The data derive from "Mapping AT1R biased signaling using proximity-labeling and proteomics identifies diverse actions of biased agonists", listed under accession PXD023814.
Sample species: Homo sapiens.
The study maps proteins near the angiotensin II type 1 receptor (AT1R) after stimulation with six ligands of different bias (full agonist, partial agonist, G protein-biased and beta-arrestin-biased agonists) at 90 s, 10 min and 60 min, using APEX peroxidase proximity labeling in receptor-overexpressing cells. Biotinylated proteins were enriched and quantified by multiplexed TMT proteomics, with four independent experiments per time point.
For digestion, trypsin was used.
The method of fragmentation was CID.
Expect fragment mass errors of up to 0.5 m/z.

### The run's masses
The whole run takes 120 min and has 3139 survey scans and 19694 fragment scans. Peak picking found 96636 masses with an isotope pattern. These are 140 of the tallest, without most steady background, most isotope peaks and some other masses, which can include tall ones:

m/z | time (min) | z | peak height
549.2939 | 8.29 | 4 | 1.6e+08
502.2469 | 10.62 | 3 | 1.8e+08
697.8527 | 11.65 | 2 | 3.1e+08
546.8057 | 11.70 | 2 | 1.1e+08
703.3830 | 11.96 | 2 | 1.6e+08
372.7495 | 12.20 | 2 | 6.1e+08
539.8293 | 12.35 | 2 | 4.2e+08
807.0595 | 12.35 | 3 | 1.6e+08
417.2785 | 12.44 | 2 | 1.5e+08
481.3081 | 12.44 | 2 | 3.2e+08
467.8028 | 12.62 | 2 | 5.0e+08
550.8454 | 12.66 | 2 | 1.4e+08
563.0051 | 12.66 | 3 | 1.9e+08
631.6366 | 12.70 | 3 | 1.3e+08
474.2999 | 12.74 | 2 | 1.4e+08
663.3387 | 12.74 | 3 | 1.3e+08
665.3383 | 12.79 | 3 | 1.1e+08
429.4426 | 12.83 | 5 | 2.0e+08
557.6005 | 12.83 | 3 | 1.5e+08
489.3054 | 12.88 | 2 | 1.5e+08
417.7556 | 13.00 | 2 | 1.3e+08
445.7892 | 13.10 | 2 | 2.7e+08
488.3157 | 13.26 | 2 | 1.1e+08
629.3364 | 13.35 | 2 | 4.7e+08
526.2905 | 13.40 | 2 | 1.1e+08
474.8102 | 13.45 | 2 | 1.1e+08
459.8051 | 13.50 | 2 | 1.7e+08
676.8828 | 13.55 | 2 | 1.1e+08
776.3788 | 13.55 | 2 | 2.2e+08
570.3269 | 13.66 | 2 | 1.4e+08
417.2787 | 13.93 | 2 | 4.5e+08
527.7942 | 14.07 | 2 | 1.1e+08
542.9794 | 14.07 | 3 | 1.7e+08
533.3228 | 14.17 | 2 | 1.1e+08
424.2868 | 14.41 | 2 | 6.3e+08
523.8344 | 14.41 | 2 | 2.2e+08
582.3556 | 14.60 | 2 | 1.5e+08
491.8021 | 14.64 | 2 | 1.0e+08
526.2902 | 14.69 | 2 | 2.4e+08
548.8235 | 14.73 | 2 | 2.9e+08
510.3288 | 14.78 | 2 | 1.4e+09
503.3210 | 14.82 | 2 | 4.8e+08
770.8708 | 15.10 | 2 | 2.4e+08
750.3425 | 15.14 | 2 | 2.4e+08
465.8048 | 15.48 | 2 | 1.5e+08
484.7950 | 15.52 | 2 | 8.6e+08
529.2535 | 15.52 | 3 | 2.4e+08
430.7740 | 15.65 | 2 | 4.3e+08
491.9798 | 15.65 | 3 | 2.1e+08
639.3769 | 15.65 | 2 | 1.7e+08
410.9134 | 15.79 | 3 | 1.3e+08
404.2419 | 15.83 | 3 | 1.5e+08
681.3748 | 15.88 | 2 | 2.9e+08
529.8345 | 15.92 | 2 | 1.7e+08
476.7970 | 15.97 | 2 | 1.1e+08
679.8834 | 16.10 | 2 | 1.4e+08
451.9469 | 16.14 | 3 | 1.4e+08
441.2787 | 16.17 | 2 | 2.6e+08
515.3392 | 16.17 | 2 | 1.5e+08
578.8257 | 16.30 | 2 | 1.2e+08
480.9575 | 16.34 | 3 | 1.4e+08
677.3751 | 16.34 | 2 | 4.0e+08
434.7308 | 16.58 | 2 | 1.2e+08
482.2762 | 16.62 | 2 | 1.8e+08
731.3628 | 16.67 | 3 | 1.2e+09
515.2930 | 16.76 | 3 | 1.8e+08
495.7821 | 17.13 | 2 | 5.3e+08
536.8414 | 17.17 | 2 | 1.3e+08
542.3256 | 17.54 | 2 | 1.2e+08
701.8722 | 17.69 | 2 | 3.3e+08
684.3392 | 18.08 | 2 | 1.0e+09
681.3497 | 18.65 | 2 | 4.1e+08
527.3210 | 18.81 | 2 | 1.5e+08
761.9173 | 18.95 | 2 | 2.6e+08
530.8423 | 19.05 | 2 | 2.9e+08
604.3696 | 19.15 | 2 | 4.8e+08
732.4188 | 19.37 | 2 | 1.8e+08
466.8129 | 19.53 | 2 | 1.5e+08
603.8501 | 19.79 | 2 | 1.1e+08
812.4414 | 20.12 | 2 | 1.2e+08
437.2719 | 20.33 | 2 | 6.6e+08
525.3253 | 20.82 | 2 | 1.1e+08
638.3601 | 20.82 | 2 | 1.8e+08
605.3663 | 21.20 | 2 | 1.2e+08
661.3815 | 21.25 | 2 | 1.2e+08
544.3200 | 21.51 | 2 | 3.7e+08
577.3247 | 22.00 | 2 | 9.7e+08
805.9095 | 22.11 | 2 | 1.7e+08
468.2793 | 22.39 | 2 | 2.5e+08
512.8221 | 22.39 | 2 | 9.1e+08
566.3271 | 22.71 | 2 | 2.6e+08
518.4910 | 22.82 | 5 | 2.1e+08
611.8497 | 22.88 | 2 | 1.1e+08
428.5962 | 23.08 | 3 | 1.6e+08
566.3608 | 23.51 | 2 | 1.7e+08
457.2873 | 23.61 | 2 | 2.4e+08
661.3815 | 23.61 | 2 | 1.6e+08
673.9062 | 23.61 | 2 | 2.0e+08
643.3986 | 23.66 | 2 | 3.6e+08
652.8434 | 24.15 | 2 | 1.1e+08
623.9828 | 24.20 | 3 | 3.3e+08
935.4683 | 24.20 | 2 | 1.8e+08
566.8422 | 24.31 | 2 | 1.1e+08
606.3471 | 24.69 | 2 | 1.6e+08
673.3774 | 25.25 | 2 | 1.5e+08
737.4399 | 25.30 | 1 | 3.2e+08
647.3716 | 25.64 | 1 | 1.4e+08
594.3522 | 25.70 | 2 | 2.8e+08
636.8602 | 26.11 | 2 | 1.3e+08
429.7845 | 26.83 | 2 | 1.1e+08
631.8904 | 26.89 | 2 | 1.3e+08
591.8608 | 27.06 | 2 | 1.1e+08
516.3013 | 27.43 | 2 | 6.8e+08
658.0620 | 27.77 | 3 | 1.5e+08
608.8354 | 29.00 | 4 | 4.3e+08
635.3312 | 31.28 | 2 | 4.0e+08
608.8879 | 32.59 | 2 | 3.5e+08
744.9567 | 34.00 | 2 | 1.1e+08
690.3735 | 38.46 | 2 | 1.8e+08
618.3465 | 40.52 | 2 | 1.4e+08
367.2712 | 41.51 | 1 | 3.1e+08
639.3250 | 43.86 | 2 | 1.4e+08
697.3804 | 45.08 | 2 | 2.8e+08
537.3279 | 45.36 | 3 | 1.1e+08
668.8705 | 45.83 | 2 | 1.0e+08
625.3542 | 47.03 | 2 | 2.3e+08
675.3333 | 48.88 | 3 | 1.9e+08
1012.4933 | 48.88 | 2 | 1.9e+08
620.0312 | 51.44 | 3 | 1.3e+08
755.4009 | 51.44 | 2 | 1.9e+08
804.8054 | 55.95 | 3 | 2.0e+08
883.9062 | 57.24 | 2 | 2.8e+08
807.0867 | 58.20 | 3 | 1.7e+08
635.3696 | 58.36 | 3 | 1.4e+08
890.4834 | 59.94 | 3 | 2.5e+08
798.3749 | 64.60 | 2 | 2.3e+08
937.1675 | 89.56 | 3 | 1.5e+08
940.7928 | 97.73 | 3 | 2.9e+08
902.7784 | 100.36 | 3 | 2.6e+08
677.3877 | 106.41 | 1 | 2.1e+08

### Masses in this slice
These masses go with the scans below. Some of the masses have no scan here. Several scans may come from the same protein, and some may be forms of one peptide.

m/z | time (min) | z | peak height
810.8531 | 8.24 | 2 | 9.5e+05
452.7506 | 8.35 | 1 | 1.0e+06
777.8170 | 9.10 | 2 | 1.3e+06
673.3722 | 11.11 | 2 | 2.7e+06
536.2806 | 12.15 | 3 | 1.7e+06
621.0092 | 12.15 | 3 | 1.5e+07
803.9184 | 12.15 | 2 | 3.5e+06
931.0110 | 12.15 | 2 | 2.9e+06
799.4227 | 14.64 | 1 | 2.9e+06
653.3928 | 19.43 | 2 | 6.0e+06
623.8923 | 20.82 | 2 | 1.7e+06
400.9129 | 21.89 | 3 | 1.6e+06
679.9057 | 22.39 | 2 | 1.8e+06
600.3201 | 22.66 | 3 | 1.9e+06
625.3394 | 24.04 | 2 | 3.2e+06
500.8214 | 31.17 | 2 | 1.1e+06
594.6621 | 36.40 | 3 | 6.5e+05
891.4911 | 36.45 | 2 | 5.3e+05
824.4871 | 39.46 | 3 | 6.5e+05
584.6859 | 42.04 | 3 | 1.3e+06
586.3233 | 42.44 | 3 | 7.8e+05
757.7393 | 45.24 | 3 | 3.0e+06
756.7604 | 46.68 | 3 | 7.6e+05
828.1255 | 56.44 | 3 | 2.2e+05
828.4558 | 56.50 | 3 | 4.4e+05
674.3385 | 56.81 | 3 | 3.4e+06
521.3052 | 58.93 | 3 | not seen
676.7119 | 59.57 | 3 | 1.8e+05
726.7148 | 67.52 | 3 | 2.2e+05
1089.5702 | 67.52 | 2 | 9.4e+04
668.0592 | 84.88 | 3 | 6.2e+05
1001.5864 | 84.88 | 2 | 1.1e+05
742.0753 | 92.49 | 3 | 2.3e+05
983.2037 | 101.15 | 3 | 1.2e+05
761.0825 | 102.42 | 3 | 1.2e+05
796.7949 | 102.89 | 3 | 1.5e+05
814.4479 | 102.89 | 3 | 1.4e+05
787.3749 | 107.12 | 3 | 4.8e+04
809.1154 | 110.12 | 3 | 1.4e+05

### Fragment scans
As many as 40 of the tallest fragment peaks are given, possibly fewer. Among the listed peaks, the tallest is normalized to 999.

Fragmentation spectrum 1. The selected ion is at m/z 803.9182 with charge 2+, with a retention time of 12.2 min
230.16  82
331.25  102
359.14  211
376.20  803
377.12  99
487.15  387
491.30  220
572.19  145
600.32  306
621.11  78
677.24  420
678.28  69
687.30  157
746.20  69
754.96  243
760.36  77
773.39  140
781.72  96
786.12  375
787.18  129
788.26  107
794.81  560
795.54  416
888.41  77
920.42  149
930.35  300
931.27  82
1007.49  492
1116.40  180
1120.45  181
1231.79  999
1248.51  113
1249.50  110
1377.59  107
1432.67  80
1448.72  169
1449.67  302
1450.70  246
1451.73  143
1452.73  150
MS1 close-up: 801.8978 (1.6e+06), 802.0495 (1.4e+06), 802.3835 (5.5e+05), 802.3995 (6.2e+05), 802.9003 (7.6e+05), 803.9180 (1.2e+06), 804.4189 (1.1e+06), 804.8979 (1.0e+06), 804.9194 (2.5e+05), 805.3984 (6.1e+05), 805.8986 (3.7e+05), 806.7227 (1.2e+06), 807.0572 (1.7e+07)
Possible identities: {"(+229.16)-EQISNEGEDK(+229.16)": "99%"}
From: Transmembrane channel-like protein 6 (TMC6, Q7Z403)
Fragment assignments:
331.25 a1
359.14 b1
376.20 y1
377.12 y1 M+1
487.15 b2
491.30 y2
572.19 a3
600.32 b3
677.24 y4
678.28 y4 M+1
687.30 b4
773.39 a5
794.81 parent-H2O²⁺
920.42 y6
930.35 b6
931.27 b6 M+1
1007.49 y7
1116.40 b8
1120.45 y8
1248.51 y9
1249.50 y9 M+1

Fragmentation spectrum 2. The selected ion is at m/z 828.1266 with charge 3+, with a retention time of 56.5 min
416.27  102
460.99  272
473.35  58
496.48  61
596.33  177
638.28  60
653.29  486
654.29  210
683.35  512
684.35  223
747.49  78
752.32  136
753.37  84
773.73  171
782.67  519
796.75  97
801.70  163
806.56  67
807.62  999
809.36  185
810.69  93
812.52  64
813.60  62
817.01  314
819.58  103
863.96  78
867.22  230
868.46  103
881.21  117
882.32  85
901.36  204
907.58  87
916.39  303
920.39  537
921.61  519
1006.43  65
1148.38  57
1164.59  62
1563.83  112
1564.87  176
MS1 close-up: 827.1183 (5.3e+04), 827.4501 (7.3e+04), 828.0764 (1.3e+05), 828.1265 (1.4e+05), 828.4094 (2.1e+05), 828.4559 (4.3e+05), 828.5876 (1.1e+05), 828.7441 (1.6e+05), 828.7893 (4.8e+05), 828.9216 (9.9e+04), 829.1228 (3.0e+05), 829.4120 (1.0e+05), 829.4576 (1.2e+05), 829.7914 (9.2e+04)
Possible identities: {"(+229.16)-VSPGLPSPNLENGAPAVGPVQPR": "90%"}
From: LIM domain-containing protein 1 (LIMD1, Q9UGP4)
Fragment assignments:
416.27 b2
460.99 y9²⁺
496.48 y10²⁺
596.33 y5
653.29 y6
654.29 y6 M+1
683.35 b5
684.35 b5 M+1
752.32 y7
753.37 y7 M+1
806.56 y8-NH3
867.22 b7
920.39 y9

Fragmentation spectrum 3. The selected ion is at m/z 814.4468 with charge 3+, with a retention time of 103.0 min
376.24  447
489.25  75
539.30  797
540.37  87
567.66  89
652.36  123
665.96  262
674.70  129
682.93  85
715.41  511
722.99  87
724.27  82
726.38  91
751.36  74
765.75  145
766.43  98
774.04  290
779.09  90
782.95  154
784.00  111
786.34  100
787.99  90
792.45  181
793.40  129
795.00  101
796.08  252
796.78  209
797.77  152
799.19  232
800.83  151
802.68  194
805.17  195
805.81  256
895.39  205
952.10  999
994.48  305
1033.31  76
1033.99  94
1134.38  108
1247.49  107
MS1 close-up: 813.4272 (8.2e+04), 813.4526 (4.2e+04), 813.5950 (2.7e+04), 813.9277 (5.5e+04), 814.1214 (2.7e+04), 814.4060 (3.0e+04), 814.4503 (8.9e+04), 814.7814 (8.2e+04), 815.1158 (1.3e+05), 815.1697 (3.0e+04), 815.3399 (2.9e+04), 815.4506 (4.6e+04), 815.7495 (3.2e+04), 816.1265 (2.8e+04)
Possible identities: {"(+229.16)-M(+15.99)TDLLEEGITVVENIYK(+229.16)": "99%"}
From: Syntaxin-binding protein 3 (STXBP3, O00186)
Fragment assignments:
376.24 y1
539.30 y2
540.37 y2 M+1
567.66 b8²⁺
652.36 y3
665.96 b10-H2O²⁺
674.70 b10²⁺
682.93 y10²⁺
715.41 b11-H2O²⁺
724.27 b11²⁺
766.43 y4
774.04 b12²⁺
895.39 y5
952.10 b15²⁺
994.48 y6
1033.99 b16²⁺
1134.38 b8
1247.49 b9

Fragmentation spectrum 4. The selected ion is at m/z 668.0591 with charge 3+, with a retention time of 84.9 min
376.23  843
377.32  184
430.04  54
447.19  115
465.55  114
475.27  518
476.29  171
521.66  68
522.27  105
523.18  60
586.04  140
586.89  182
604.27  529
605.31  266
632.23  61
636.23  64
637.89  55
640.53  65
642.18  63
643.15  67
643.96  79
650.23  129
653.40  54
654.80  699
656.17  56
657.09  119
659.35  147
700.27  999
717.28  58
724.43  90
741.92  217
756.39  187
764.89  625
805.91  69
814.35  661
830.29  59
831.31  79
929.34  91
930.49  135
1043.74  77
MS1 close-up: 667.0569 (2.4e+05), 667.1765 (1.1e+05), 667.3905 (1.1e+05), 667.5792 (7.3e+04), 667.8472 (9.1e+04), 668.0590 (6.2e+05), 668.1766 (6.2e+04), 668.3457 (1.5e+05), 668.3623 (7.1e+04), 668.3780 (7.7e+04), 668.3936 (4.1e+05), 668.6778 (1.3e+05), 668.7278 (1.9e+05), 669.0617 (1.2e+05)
Possible identities: {"(+229.16)-VFGAPEVLENLEVK(+229.16)": "99%"}
From: Nuclear pore membrane glycoprotein 210 (NUP210, Q8TEM1)
Fragment assignments:
376.23 y1
377.32 y1 M+1
465.55 b7²⁺
475.27 y2
522.27 b8²⁺
586.89 y8²⁺
604.27 y3 or b4
700.27 y10²⁺ or b11²⁺
717.28 y4
764.89 b12²⁺
814.35 b13²⁺ or y5-NH3
830.29 b6
831.31 y5
929.34 b7

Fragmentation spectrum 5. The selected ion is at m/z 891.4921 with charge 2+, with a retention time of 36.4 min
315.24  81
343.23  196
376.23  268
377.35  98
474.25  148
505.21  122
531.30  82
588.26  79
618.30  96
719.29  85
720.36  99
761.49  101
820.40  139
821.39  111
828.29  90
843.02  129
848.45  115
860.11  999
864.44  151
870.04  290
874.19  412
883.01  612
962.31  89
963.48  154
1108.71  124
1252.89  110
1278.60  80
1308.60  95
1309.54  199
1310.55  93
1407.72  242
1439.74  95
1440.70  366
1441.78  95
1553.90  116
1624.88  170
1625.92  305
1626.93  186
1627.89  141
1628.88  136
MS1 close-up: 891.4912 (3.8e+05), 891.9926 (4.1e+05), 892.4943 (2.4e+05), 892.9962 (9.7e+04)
Possible identities: {"(+229.16)-IMGGSGTETTLEK(+229.16)": "99%"}
From: Leucine zipper protein 1 (LUZP1, Q86V48)
Fragment assignments:
315.24 a1
343.23 b1
376.23 y1
377.35 y1 M+1
474.25 b2
505.21 y2
531.30 b3
588.26 b4
618.30 y3
719.29 y4
720.36 y12²⁺
820.40 y5
962.31 b8
1308.60 y11
1439.74 y12

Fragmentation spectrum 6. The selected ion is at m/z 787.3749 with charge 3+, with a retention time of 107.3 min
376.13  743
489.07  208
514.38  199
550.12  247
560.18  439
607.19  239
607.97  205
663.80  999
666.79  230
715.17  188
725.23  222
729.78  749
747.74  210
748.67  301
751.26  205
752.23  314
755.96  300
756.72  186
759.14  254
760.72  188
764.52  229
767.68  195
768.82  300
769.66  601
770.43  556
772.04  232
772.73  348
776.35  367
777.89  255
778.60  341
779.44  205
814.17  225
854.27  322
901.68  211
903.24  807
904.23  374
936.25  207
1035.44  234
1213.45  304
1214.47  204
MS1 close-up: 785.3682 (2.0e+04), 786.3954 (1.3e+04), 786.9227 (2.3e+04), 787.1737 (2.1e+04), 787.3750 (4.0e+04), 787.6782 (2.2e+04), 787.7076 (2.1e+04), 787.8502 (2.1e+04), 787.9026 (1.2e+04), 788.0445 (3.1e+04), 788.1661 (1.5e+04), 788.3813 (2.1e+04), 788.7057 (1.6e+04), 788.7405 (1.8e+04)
Possible identities: {"(+229.16)-YGIGYLMADIMPDMPESDL": "60%"}
From: Sodium-dependent neutral amino acid transporter B(0)AT2 (SLC6A15, Q9H2J7), if the peptide is right
Fragment assignments:
514.38 b7²⁺
560.18 y5
607.19 b9²⁺
663.80 b10²⁺
729.78 b11²⁺
768.82 b12-H2O²⁺
777.89 b12²⁺
903.24 y8
904.23 y8 M+1
1213.45 b9
1214.47 b9 M+1

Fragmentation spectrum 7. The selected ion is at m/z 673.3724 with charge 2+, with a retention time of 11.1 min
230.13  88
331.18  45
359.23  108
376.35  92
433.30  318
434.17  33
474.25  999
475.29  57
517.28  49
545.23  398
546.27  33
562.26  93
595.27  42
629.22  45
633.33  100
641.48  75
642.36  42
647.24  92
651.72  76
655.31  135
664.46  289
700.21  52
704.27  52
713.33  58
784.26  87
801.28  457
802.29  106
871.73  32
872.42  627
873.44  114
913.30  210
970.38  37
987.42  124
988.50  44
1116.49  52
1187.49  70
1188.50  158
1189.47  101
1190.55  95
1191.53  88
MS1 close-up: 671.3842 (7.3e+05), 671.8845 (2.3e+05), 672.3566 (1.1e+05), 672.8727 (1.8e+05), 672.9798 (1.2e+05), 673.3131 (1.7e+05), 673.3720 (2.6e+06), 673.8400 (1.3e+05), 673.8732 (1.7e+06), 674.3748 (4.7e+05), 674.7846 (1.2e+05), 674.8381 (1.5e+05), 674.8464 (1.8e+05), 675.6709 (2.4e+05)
Possible identities: {"(+229.16)-EDAPAAEGK(+229.16)": "99%"}
From: Glutamate-rich protein 5 (ERICH5, Q6P6B1)
Fragment assignments:
331.18 a1
359.23 b1
376.35 y1
433.30 y2
434.17 y2 M+1
474.25 b2
475.29 b2 M+1
517.28 a3
545.23 b3
546.27 b3 M+1
562.26 y3
633.33 y4
664.46 parent-H2O²⁺
704.27 y5
713.33 b5
784.26 b6
801.28 y6
802.29 y6 M+1
872.42 y7
873.44 y7 M+1
913.30 b7
987.42 y8
988.50 y8 M+1

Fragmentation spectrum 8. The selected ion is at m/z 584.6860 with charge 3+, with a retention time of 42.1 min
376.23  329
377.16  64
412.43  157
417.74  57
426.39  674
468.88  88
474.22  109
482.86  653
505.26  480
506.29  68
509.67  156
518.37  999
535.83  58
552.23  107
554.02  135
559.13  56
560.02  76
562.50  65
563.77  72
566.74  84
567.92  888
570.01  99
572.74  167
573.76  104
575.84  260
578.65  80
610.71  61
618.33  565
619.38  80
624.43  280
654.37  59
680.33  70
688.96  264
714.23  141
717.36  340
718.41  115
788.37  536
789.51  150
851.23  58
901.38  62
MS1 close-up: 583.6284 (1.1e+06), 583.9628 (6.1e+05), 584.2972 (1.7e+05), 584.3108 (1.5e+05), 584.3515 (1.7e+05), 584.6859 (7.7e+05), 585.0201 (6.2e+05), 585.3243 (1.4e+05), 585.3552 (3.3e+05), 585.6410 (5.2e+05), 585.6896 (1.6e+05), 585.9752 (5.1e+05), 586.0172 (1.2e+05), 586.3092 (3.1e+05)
Possible identities: {"(+229.16)-AEVANHLAVLEK(+229.16)": "99%"}
From: High affinity cGMP-specific 3',5'-cyclic phosphodiesterase 9A (PDE9A, O76083)
Fragment assignments:
376.23 y1
377.16 y1 M+1
426.39 b6²⁺
474.22 b7-NH3²⁺ or b7-H2O²⁺
482.86 b7²⁺
505.26 y2
506.29 y2 M+1
509.67 b8-NH3²⁺ or b8-H2O²⁺
518.37 b8²⁺
567.92 b9²⁺
578.65 parent-H2O³⁺
618.33 y3
619.38 y3 M+1
624.43 b10²⁺
688.96 b11²⁺
714.23 b5
717.36 y4
718.41 y4 M+1
788.37 y5
789.51 y5 M+1
851.23 b6
901.38 y6

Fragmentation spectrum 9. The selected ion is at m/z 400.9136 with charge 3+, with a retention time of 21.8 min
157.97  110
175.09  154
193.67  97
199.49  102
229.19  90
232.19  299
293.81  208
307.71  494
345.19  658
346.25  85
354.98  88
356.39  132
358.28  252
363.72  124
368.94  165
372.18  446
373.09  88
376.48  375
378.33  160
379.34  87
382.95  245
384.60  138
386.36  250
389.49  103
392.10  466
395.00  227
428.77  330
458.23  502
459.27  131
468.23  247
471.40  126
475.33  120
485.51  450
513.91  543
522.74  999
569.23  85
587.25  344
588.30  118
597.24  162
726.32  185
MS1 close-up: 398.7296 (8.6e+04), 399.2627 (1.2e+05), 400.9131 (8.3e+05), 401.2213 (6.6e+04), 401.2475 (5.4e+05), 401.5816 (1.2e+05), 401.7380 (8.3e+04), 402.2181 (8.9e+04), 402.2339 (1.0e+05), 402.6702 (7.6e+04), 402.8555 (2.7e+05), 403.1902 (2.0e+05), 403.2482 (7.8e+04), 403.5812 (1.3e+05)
Possible identities: {"(+229.16)-RVEELLGR": "99%"}
From: Signal transducer and activator of transcription 5B (STAT5B, P51692)
Fragment assignments:
157.97 y1-NH3
175.09 y1
193.67 b1²⁺
232.19 y2
307.71 b3²⁺
345.19 y3
358.28 a1
372.18 b4²⁺
386.36 b1
395.00 parent-H2O³⁺
428.77 b5²⁺
458.23 y4
459.27 y4 M+1
468.23 b2-NH3
485.51 b6²⁺ or b2
513.91 b7²⁺
587.25 y5
588.30 y5 M+1
597.24 b3-NH3

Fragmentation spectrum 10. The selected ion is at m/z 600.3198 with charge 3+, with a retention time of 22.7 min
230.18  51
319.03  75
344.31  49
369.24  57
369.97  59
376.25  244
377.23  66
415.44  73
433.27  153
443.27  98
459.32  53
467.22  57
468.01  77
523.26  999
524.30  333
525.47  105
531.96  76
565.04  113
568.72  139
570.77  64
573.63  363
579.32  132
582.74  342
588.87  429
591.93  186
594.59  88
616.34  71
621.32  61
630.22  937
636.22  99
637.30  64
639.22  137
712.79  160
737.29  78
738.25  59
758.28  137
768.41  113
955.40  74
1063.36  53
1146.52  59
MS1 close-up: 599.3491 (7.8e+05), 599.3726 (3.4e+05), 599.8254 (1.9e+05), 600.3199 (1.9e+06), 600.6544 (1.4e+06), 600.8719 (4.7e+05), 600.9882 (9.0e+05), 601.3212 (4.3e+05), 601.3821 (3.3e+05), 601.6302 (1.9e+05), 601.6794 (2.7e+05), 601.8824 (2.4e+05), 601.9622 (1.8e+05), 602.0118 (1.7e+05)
Possible identities: {"(+229.16)-C(+57.02)ITQNSETIM(+15.99)K(+229.16)": "99%"}
From: Sodium-dependent neutral amino acid transporter B(0)AT2 (SLC6A15, Q9H2J7)
Fragment assignments:
369.24 y4²⁺
376.25 y1
377.23 y1 M+1
467.22 b6²⁺
523.26 y2
524.30 y2 M+1
531.96 b7²⁺
573.63 b8-H2O²⁺
582.74 b8²⁺
594.59 parent-H2O³⁺
636.22 y3
639.22 b9²⁺
712.79 b10²⁺
737.29 y4
1146.52 b8-NH3

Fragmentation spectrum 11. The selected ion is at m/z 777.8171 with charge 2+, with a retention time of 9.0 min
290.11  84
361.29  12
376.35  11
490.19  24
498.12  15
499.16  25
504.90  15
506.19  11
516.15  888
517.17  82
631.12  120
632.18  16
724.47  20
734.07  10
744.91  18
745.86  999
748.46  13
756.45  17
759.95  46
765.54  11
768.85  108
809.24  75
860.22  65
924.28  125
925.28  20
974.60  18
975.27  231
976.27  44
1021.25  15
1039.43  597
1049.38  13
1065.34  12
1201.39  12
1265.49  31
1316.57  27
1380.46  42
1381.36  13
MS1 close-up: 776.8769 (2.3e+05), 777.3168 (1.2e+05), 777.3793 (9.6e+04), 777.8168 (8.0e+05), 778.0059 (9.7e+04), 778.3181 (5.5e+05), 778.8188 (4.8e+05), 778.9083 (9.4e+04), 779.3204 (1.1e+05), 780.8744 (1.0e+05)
Possible identities: {"(+229.16)-MEGM(+15.99)DDDPEDR": "80%", "(+229.16)-M(+15.99)EGMDDDPEDR": "15%"}
From: Tight junction protein 2 (TJP2, Q9UDY2)
Fragment assignments (top candidate):
290.11 y2
490.19 b2
499.16 y4-NH3
516.15 y4
517.17 y4 M+1
631.12 y5
632.18 y5 M+1
768.85 parent-H2O²⁺
809.24 b5
924.28 b6
925.28 b6 M+1
1039.43 b7
1265.49 b9
1380.46 b10
1381.36 b10 M+1

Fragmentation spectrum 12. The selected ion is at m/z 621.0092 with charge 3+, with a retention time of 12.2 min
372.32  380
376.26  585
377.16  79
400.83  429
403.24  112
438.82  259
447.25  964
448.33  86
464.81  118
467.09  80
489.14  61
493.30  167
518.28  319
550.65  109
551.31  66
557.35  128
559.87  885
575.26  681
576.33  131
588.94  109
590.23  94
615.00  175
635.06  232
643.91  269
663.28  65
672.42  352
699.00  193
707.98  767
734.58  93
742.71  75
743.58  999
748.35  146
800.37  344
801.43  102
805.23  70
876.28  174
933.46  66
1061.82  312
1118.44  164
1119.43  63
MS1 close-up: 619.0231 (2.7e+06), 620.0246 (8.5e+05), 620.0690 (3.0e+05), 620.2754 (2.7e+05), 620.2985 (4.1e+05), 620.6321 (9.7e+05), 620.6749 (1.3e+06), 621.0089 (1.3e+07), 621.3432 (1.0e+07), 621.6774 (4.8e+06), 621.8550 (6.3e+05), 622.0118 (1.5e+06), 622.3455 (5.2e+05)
Possible identities: {"(+229.16)-STATSAGAGQGPAGAAK(+229.16)": "99%"}
From: Overexpressed in colon carcinoma 1 protein (OCC1, Q8TAD7)
Fragment assignments:
372.32 y6²⁺
376.26 y1
377.16 y1 M+1
400.83 y7²⁺
403.24 b7²⁺
438.82 b8²⁺
447.25 y2
448.33 y2 M+1
464.81 y8²⁺
467.09 b9²⁺
489.14 b3
493.30 y9²⁺
518.28 y3
550.65 b11-H2O²⁺
557.35 y11²⁺ or y4-H2O
559.87 b11²⁺
575.26 y4
576.33 y4 M+1
590.23 b4
615.00 parent-H2O³⁺
635.06 b13-H2O²⁺
643.91 b13²⁺
663.28 b14-H2O²⁺
672.42 b14²⁺
699.00 b15-H2O²⁺
707.98 b15²⁺
734.58 b16-H2O²⁺
743.58 b16²⁺ or y6
748.35 b6
800.37 y7
801.43 y7 M+1
805.23 b7
876.28 b8
933.46 b9
1118.44 b11
1119.43 b11 M+1

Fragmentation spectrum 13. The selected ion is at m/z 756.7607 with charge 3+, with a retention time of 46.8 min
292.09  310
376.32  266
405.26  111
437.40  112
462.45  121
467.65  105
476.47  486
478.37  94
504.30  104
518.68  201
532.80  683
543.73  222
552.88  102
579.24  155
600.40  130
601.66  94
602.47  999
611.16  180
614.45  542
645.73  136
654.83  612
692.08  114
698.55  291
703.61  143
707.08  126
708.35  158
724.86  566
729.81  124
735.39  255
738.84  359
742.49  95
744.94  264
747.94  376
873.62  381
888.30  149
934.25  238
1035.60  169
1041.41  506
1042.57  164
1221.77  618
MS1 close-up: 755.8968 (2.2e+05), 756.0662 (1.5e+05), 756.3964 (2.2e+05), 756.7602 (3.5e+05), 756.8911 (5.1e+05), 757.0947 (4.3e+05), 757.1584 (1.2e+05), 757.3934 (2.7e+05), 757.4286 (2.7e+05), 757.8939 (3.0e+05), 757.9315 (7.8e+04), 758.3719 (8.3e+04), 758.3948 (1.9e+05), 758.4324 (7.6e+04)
Possible identities: {"(+229.16)-LTIQEHLYPAPSSPEK(+229.16)": "90%"}
From: Protein FAM171A1 (FAM171A1, Q5VUB5)
Fragment assignments:
376.32 y1
437.40 y6²⁺
476.47 b6²⁺
532.80 b7²⁺
602.47 y3
614.45 b8²⁺
698.55 b10²⁺
873.62 y6
1041.41 y8
1042.57 y8 M+1

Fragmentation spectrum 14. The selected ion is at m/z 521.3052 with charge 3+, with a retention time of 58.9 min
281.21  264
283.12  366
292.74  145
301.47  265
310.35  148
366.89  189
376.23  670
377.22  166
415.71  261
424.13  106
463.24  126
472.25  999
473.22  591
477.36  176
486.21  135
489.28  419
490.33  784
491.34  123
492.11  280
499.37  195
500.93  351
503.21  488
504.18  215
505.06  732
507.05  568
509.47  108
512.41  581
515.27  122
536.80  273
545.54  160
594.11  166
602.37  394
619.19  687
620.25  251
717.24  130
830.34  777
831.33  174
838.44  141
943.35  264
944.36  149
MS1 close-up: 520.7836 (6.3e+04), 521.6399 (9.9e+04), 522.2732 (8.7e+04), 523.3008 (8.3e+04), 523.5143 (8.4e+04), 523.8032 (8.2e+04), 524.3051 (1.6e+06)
Possible identities: {"(+229.16)-IVC(+57.02)DLIENK(+229.16)": "90%", "(+229.16)-EIEMLNNLK(+229.16)": "5%"}
From: Unconventional myosin-Ie (MYO1E, Q12965)
Fragment assignments (top candidate):
310.35 y3²⁺
366.89 y4²⁺
376.23 y1
377.22 y1 M+1
415.71 b5²⁺
463.24 b6-H2O²⁺
472.25 b6²⁺ or y2-H2O
490.33 y2
491.34 y2 M+1
515.27 parent-H2O³⁺
536.80 b7²⁺
594.11 b8²⁺
602.37 b3
619.19 y3
620.25 y3 M+1
717.24 b4
830.34 b5
831.33 b5 M+1
943.35 b6
944.36 b6 M+1

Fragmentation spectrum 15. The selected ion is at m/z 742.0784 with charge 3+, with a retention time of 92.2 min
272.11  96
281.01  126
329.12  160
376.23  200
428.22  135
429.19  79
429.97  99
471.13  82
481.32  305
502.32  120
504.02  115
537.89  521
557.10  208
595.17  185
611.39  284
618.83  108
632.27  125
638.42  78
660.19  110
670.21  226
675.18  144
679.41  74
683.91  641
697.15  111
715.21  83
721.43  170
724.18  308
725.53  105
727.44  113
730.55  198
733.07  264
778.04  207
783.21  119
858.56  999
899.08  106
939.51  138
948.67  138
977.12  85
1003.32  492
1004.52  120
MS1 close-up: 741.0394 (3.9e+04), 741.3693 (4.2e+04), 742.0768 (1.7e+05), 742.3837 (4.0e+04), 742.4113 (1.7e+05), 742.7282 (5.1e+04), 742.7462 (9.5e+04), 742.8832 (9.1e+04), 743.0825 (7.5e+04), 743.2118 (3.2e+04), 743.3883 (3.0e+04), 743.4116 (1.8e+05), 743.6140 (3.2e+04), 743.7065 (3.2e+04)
Possible identities: {"(+229.16)-ESWLLPGSNDLLLEVGPR": "90%"}
From: Phosphoribosylformylglycinamidine synthase (PFAS, O15067)
Fragment assignments:
272.11 y2
329.12 y3
428.22 y4
557.10 y5
632.27 b3
670.21 y6
683.91 y13²⁺
721.43 b11²⁺
778.04 b12²⁺
783.21 y7
858.56 b5
899.08 b14²⁺
939.51 b15-H2O²⁺
948.67 b15²⁺
977.12 b16²⁺

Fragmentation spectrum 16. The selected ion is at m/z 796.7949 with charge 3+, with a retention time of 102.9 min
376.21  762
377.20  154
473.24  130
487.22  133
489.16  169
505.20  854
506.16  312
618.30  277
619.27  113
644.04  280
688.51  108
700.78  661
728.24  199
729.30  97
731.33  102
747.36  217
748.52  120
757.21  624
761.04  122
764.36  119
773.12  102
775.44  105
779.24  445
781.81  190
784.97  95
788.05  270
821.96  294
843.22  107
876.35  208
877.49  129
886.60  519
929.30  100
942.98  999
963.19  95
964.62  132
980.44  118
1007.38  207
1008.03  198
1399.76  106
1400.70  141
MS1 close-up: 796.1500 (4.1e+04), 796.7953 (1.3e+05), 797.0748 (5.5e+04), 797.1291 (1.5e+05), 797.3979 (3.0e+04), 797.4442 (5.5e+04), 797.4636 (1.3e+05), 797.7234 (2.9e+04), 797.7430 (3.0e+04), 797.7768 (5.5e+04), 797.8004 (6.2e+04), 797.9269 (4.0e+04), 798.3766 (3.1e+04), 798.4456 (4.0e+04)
Possible identities: {"(+229.16)-VYGPSTEPLLLLEEIEK(+229.16)": "90%"}
From: NEDD4-binding protein 1 (N4BP1, O75113)
Fragment assignments:
376.21 y1
377.20 y1 M+1
487.22 y2-H2O
505.20 y2
506.16 y2 M+1
618.30 y3
619.27 y3 M+1
644.04 b10²⁺
700.78 b11²⁺
747.36 y4
748.52 y4 M+1
757.21 b12²⁺
821.96 b13²⁺
876.35 y5
877.49 y5 M+1
942.98 b15²⁺
1007.38 b16²⁺
1399.76 b11

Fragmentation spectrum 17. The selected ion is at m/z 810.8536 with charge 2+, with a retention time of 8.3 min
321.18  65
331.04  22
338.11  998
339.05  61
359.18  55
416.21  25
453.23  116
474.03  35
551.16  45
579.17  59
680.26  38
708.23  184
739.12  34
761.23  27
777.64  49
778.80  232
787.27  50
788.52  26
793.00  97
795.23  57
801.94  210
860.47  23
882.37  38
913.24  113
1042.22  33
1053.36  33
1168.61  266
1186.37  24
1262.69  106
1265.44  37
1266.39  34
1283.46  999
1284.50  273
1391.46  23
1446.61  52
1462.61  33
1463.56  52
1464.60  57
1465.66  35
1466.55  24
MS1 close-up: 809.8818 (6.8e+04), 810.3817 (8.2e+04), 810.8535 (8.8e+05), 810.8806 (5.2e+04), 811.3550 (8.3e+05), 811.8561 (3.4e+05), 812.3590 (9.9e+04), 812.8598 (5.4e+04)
Possible identities: {"(+229.16)-EGYESSGNDDYR": "99%"}
From: Protein FAM171A1 (FAM171A1, Q5VUB5)
Fragment assignments:
321.18 y2-NH3
331.04 a1
338.11 y2
359.18 b1
416.21 b2
453.23 y3
579.17 b3
680.26 a4
708.23 b4
739.12 y6
795.23 b5
801.94 parent-H2O²⁺
882.37 b6
913.24 y8
1042.22 y9
1053.36 b8
1168.61 b9
1262.69 y11
1265.44 b10-H2O
1283.46 b10
1284.50 b10 M+1
1446.61 b11

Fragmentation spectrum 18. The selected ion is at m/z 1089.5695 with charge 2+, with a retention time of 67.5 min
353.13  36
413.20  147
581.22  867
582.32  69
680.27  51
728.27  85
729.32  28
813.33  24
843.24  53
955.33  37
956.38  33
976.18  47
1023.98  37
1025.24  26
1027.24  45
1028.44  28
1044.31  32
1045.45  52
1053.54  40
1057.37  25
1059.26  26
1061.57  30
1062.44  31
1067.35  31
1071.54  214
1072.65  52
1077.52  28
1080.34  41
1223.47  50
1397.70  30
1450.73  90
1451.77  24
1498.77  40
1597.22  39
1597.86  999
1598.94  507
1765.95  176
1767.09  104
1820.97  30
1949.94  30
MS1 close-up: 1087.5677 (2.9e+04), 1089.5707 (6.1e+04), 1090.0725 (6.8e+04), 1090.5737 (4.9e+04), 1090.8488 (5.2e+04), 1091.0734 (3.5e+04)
Possible identities: {"(+229.16)-QPSWDPSPVSSTVPAPSPL": "99%"}
From: Reticulon-4 (RTN4, Q9NQC3)
Fragment assignments:
413.20 y4
581.22 y6
582.32 y6 M+1
680.27 y7
728.27 b4
729.32 b4 M+1
843.24 b5
955.33 y10
1027.24 b7
1028.44 b7 M+1
1080.34 parent-H2O²⁺
1223.47 b9
1397.70 b11
1450.73 y15
1451.77 y15 M+1
1498.77 b12
1597.86 b13
1598.94 b13 M+1
1765.95 b15
1767.09 b15 M+1
1820.97 y18
1949.94 b17

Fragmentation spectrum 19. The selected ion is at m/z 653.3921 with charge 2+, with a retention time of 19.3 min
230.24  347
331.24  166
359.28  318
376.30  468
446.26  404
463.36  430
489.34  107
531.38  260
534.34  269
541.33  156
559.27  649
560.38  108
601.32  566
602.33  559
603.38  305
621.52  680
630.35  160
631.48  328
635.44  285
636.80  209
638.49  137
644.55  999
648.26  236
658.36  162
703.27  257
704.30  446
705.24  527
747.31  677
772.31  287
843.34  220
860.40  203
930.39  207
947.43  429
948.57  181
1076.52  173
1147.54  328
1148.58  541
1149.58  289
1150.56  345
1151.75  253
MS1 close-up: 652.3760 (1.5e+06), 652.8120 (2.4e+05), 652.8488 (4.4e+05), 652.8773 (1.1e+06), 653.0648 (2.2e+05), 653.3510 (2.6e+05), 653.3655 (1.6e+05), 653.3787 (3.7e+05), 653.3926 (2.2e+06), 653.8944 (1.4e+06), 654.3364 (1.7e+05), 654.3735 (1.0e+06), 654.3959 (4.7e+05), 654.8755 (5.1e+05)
Possible identities: {"(+229.16)-ESIVNASK(+229.16)": "99%"}
From: Copine-8 (CPNE8, Q86YQ8)
Fragment assignments:
331.24 a1
359.28 b1
376.30 y1
446.26 b2
463.36 y2
531.38 a3
534.34 y3
541.33 b3-H2O
559.27 b3
560.38 b3 M+1
630.35 y4-H2O or a4
644.55 parent-H2O²⁺
648.26 y4
658.36 b4
747.31 y5
772.31 b5
843.34 b6
860.40 y6
930.39 b7
947.43 y7
948.57 y7 M+1

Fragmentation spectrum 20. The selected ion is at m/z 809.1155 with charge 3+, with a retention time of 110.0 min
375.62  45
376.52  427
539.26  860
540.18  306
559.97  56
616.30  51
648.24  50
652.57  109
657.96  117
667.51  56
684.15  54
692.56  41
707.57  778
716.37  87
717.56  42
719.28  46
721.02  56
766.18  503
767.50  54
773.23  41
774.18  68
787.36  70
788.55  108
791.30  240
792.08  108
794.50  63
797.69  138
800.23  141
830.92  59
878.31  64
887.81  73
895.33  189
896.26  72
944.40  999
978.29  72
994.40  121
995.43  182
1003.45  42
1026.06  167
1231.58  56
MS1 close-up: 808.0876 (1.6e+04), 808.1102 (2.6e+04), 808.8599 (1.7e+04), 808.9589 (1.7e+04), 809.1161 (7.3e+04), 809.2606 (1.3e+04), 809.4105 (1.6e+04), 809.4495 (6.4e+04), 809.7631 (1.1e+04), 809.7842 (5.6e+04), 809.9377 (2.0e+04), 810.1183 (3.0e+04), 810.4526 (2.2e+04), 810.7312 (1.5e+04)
Relative to scan 3, the neutral mass is about 15.99 Da lighter. Shared peaks include scan 3's y2, y3, y5 and y6. Shifted by that mass, divided by the ion's charge: that scan's b9 to 1231.58, b11²⁺ to 716.37, b15²⁺ to 944.40.
Possible identities: {"(+229.16)-MTDLLEEGITVVENIYK(+229.16)": "90%"}
From: Syntaxin-binding protein 3 (STXBP3, O00186)
Fragment assignments:
539.26 y2
540.18 y2 M+1
616.30 b9²⁺
652.57 y3
657.96 b10-H2O²⁺
707.57 b11-H2O²⁺
716.37 b11²⁺
766.18 y4 or b12²⁺
895.33 y5
896.26 y5 M+1
944.40 b15²⁺
994.40 y6
1231.58 b9

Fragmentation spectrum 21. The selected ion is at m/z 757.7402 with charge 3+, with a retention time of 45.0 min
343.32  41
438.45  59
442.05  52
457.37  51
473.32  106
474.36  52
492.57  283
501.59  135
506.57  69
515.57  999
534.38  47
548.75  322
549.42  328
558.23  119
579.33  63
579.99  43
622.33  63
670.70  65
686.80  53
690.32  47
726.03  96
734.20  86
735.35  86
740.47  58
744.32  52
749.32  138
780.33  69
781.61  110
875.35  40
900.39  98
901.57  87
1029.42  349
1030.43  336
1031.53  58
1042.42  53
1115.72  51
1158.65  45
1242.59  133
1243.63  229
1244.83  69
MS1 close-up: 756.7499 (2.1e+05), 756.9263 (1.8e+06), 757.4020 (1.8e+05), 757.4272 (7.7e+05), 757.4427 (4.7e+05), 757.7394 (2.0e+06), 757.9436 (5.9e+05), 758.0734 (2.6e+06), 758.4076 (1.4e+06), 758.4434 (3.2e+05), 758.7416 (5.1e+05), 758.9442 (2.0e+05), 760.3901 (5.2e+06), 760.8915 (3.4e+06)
Possible identities: {"(+229.16)-NLPC(+57.02)SVTLQPGPEDTGK(+229.16)": "90%"}
From: Beta-arrestin-2 (ARRB2, P32121) (or a close relative)
Fragment assignments:
438.45 y6²⁺
457.37 b2
515.57 y8²⁺
534.38 y3
548.75 b8-H2O²⁺
558.23 b8²⁺
579.33 y9²⁺
875.35 y6
900.39 b6
1029.42 y8
1242.59 b9

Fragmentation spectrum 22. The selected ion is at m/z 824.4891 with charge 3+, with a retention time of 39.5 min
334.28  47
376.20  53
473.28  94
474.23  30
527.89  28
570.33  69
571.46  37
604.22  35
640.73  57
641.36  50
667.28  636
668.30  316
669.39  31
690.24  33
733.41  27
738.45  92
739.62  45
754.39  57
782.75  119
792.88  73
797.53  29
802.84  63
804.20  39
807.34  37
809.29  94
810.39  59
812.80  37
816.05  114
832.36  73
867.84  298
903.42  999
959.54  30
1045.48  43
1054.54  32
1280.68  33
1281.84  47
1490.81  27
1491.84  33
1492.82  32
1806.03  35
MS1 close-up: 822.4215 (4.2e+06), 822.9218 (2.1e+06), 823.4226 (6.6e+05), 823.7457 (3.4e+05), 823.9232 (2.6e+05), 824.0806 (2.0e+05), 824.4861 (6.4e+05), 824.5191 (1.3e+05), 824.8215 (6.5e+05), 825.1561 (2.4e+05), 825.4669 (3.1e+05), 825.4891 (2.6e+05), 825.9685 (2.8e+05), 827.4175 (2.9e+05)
Possible identities: {"(+229.16)-LK(+229.16)PEGAPEPEGVAAPPPK(+229.16)": "99%"}
From: Phosphatidylinositol 3,4,5-trisphosphate 5-phosphatase 2 (INPPL1, O15357)
Fragment assignments:
334.28 y4²⁺
376.20 y1
473.28 y2
474.23 y2 M+1
527.89 b6²⁺
570.33 y3
640.73 b8²⁺
667.28 y4
668.30 y4 M+1
738.45 y5
739.62 y5 M+1
754.39 b10²⁺
782.75 b11²⁺
797.53 b3
809.29 y6
810.39 y6 M+1
867.84 b13²⁺
903.42 b14²⁺
1054.54 b6
1280.68 b8

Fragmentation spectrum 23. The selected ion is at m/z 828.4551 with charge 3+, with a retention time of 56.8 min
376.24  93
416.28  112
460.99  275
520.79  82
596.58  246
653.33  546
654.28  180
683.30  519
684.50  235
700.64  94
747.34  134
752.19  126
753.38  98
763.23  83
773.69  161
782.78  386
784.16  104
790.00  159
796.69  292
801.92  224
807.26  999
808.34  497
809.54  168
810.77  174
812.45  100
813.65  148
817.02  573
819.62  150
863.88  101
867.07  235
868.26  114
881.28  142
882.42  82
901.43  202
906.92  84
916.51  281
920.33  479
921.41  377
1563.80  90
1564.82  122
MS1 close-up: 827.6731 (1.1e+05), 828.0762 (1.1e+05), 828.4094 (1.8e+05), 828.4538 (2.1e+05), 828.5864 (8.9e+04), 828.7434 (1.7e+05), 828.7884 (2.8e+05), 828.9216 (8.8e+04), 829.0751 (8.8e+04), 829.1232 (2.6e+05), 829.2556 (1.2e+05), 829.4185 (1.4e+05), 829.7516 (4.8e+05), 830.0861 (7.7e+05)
Possible identities: {"(+229.16)-VSPGLPSPNLEN(+0.98)GAPAVGPVQPR": "35%", "(+229.16)-VSPGLPSPN(+0.98)LENGAPAVGPVQPR": "10%"}
From: LIM domain-containing protein 1 (LIMD1, Q9UGP4), if the peptide is right
Fragment assignments (top candidate):
416.28 b2
460.99 y9²⁺
653.33 y6
654.28 y6 M+1
683.30 b5
747.34 b13²⁺
752.19 y7
782.78 b14²⁺
901.43 y18²⁺
906.92 b17-H2O²⁺
920.33 y9
1563.80 b14

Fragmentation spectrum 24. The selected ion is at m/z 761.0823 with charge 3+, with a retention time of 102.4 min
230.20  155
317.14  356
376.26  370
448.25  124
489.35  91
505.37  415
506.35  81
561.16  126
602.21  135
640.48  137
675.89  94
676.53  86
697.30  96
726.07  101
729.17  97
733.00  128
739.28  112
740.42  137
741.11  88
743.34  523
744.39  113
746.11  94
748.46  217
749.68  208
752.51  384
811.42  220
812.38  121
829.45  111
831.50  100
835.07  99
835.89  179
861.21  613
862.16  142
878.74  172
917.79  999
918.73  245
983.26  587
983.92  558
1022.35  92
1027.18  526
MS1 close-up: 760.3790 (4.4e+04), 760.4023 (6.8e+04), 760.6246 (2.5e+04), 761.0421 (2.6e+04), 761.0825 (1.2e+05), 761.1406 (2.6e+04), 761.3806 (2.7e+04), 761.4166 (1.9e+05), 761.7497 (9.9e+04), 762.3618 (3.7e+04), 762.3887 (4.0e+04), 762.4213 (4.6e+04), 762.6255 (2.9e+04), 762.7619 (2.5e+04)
Possible identities: {"(+229.16)-LQLLNPEIEAEQILMSPN": "90%"}
From: Nuclear pore membrane glycoprotein 210 (NUP210, Q8TEM1)
Fragment assignments:
230.20 y2
317.14 y3
448.25 y4
561.16 y5
640.48 b9²⁺
675.89 b10²⁺
697.30 b4
740.42 b11²⁺
811.42 b5
812.38 b5 M+1
861.21 b13²⁺
917.79 b14²⁺
983.26 b15²⁺

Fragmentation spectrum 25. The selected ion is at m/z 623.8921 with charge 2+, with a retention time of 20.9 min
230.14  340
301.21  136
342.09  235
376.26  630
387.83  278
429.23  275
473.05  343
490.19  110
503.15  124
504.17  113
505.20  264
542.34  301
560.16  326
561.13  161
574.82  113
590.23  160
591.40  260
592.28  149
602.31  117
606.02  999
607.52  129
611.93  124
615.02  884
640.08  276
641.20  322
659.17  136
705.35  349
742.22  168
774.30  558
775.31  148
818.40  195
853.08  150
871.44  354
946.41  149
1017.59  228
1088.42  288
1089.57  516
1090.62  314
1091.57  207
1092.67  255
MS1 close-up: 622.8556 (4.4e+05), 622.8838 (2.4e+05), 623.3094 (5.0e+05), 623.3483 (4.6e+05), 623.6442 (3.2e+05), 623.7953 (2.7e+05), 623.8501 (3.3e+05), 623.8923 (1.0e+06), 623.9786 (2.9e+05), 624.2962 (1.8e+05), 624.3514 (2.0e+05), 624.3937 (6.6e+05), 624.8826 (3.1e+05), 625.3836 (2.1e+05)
Possible identities: {"(+229.16)-AQIVTEK(+229.16)": "99%"}
From: Reticulon-4 (RTN4, Q9NQC3)
Fragment assignments:
301.21 b1
376.26 y1
429.23 b2
505.20 y2
542.34 b3
606.02 y3
615.02 parent-H2O²⁺
641.20 b4
705.35 y4
742.22 b5
818.40 y5
871.44 b6
946.41 y6

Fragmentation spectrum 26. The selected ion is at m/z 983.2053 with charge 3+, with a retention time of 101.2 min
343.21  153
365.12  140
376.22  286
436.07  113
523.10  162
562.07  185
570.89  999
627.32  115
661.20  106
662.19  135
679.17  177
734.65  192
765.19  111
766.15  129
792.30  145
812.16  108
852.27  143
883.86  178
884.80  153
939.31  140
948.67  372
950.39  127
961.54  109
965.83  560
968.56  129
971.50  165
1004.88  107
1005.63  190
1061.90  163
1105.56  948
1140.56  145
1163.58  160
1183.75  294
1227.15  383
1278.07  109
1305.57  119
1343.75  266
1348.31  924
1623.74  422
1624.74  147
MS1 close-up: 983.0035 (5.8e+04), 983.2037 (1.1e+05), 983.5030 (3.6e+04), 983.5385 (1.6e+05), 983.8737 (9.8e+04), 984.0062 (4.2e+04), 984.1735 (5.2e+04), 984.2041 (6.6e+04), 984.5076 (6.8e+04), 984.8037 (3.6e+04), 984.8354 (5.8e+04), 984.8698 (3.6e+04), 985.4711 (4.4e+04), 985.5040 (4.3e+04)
Possible identities: unknown

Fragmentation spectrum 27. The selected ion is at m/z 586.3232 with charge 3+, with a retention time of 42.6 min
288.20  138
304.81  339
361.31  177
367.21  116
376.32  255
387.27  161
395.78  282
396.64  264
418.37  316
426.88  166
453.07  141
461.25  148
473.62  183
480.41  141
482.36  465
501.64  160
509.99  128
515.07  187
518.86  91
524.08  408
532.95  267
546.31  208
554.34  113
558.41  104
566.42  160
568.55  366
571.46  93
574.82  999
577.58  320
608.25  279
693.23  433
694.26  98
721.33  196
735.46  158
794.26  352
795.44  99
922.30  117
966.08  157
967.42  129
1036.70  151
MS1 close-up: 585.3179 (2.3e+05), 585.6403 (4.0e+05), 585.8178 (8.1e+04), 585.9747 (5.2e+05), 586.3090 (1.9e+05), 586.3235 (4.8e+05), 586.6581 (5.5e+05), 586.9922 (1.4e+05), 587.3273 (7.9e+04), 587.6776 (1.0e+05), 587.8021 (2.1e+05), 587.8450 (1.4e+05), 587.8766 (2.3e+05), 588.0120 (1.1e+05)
Possible identities: {"(+229.16)-HLQINQTFEELR": "99%"}
From: Signal transducer and activator of transcription 5B (STAT5B, P51692) (or a close relative)
Fragment assignments:
288.20 y2
304.81 b3²⁺
361.31 b4²⁺
367.21 b1
418.37 b5²⁺
482.36 b6²⁺
518.86 y8²⁺
532.95 b7²⁺
546.31 y4
608.25 b3
693.23 y5
694.26 y5 M+1
721.33 b4
735.46 b10²⁺
794.26 y6
795.44 y6 M+1
922.30 y7

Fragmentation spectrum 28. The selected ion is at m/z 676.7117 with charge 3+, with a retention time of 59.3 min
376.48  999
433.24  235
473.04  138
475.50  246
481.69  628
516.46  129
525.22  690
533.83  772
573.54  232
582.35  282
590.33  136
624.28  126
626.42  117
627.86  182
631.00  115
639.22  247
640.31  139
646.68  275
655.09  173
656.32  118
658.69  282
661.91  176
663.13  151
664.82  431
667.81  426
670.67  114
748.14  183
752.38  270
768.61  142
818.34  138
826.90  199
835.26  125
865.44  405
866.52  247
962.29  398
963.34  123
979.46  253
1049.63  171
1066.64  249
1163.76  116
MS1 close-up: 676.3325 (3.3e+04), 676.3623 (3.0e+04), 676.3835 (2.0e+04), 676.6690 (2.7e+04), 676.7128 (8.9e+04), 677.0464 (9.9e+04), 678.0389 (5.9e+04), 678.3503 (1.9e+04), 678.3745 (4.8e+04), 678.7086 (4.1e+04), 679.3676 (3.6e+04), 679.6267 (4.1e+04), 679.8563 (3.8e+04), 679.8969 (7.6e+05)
Possible identities: {"(+229.16)-VPVNLLNSPDC(+57.02)DVK(+229.16)": "99%"}
From: Dual specificity protein kinase TTK (TTK, P33981)
Fragment assignments:
376.48 y1
433.24 y5²⁺ or b6²⁺
481.69 y6²⁺ or b7-H2O²⁺
525.22 b3 or y7²⁺
533.83 b8²⁺
582.35 y8²⁺ or b9²⁺
590.33 y3
631.00 b10-H2O²⁺
639.22 b4 or y9²⁺
670.67 parent-H2O³⁺
752.38 b5 or y11²⁺
826.90 b13²⁺
865.44 y5 or b6
962.29 y6
963.34 y6 M+1
979.46 b7
1066.64 b8
1163.76 b9 or y8

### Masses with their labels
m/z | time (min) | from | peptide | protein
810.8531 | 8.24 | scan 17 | (+229.16)-EGYESSGNDDYR | FAM171A1
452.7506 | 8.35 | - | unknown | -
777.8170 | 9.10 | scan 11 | (+229.16)-MEGM(+15.99)DDDPEDR (site uncertain) | TJP2
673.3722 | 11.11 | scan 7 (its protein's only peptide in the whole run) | (+229.16)-EDAPAAEGK(+229.16) | ERICH5 (rests on one peptide)
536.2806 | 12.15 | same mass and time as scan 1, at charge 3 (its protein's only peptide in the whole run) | (+229.16)-EQISNEGEDK(+229.16) | TMC6 (rests on one peptide)
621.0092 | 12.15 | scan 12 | (+229.16)-STATSAGAGQGPAGAAK(+229.16) | OCC1
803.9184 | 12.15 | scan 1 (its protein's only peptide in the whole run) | (+229.16)-EQISNEGEDK(+229.16) | TMC6 (rests on one peptide)
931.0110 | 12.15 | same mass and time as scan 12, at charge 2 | (+229.16)-STATSAGAGQGPAGAAK(+229.16) | OCC1
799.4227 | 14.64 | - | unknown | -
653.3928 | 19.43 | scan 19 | (+229.16)-ESIVNASK(+229.16) | CPNE8
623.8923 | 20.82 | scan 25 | (+229.16)-AQIVTEK(+229.16) | RTN4
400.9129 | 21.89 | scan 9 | (+229.16)-RVEELLGR | STAT5B
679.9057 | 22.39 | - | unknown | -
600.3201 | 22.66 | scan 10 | (+229.16)-C(+57.02)ITQNSETIM(+15.99)K(+229.16) | SLC6A15
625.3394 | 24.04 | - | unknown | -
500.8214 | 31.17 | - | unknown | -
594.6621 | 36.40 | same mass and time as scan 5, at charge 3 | (+229.16)-IMGGSGTETTLEK(+229.16) | LUZP1
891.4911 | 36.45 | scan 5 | (+229.16)-IMGGSGTETTLEK(+229.16) | LUZP1
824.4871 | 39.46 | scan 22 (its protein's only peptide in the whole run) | (+229.16)-LK(+229.16)PEGAPEPEGVAAPPPK(+229.16) | INPPL1 (rests on one peptide)
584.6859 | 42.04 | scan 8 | (+229.16)-AEVANHLAVLEK(+229.16) | PDE9A
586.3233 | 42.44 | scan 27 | (+229.16)-HLQINQTFEELR | STAT5B (or a close relative)
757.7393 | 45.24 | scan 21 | (+229.16)-NLPC(+57.02)SVTLQPGPEDTGK(+229.16) | ARRB2 (or a close relative)
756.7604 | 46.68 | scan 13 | (+229.16)-LTIQEHLYPAPSSPEK(+229.16) | FAM171A1
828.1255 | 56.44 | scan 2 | (+229.16)-VSPGLPSPNLENGAPAVGPVQPR | LIMD1
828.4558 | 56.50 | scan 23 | (+229.16)-VSPGLPSPNLEN(+0.98)GAPAVGPVQPR (only a guess) | LIMD1, if the peptide is right
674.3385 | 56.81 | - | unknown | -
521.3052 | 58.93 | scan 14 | (+229.16)-IVC(+57.02)DLIENK(+229.16) | MYO1E
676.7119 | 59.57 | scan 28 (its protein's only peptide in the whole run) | (+229.16)-VPVNLLNSPDC(+57.02)DVK(+229.16) | TTK (rests on one peptide)
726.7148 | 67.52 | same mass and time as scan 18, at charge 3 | (+229.16)-QPSWDPSPVSSTVPAPSPL | RTN4
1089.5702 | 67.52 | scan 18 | (+229.16)-QPSWDPSPVSSTVPAPSPL | RTN4
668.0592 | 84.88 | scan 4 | (+229.16)-VFGAPEVLENLEVK(+229.16) | NUP210
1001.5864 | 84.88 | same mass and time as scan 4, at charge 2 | (+229.16)-VFGAPEVLENLEVK(+229.16) | NUP210
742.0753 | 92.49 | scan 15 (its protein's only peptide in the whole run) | (+229.16)-ESWLLPGSNDLLLEVGPR | PFAS (rests on one peptide)
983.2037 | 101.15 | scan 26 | unknown | -
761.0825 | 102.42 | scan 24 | (+229.16)-LQLLNPEIEAEQILMSPN | NUP210
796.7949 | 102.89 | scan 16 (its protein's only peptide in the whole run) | (+229.16)-VYGPSTEPLLLLEEIEK(+229.16) | N4BP1 (rests on one peptide)
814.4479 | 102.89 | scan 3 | (+229.16)-M(+15.99)TDLLEEGITVVENIYK(+229.16) | STXBP3
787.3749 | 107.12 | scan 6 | (+229.16)-YGIGYLMADIMPDMPESDL (uncertain) | SLC6A15, if the peptide is right
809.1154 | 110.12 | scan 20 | (+229.16)-MTDLLEEGITVVENIYK(+229.16) | STXBP3

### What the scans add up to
- Scans 4 and 24: 2 peptides of Nuclear pore membrane glycoprotein 210 (NUP210, Q8TEM1). These scans cover residues 1286-1303 and 1711-1724 of its 1887 residues.
- Scans 9 and 27: 2 peptides of Signal transducer and activator of transcription 5B (STAT5B, P51692). These scans cover residues 141-152 and 768-775 of its 787 residues. 1 of the peptides could also come from a close relative.
- Scans 13 and 17: 2 peptides of Protein FAM171A1 (FAM171A1, Q5VUB5). These scans cover residues 475-486 and 513-528 of its 890 residues.
- Scans 18 and 25: 2 peptides of Reticulon-4 (RTN4, Q9NQC3). These scans cover residues 105-123 and 502-508 of its 1192 residues.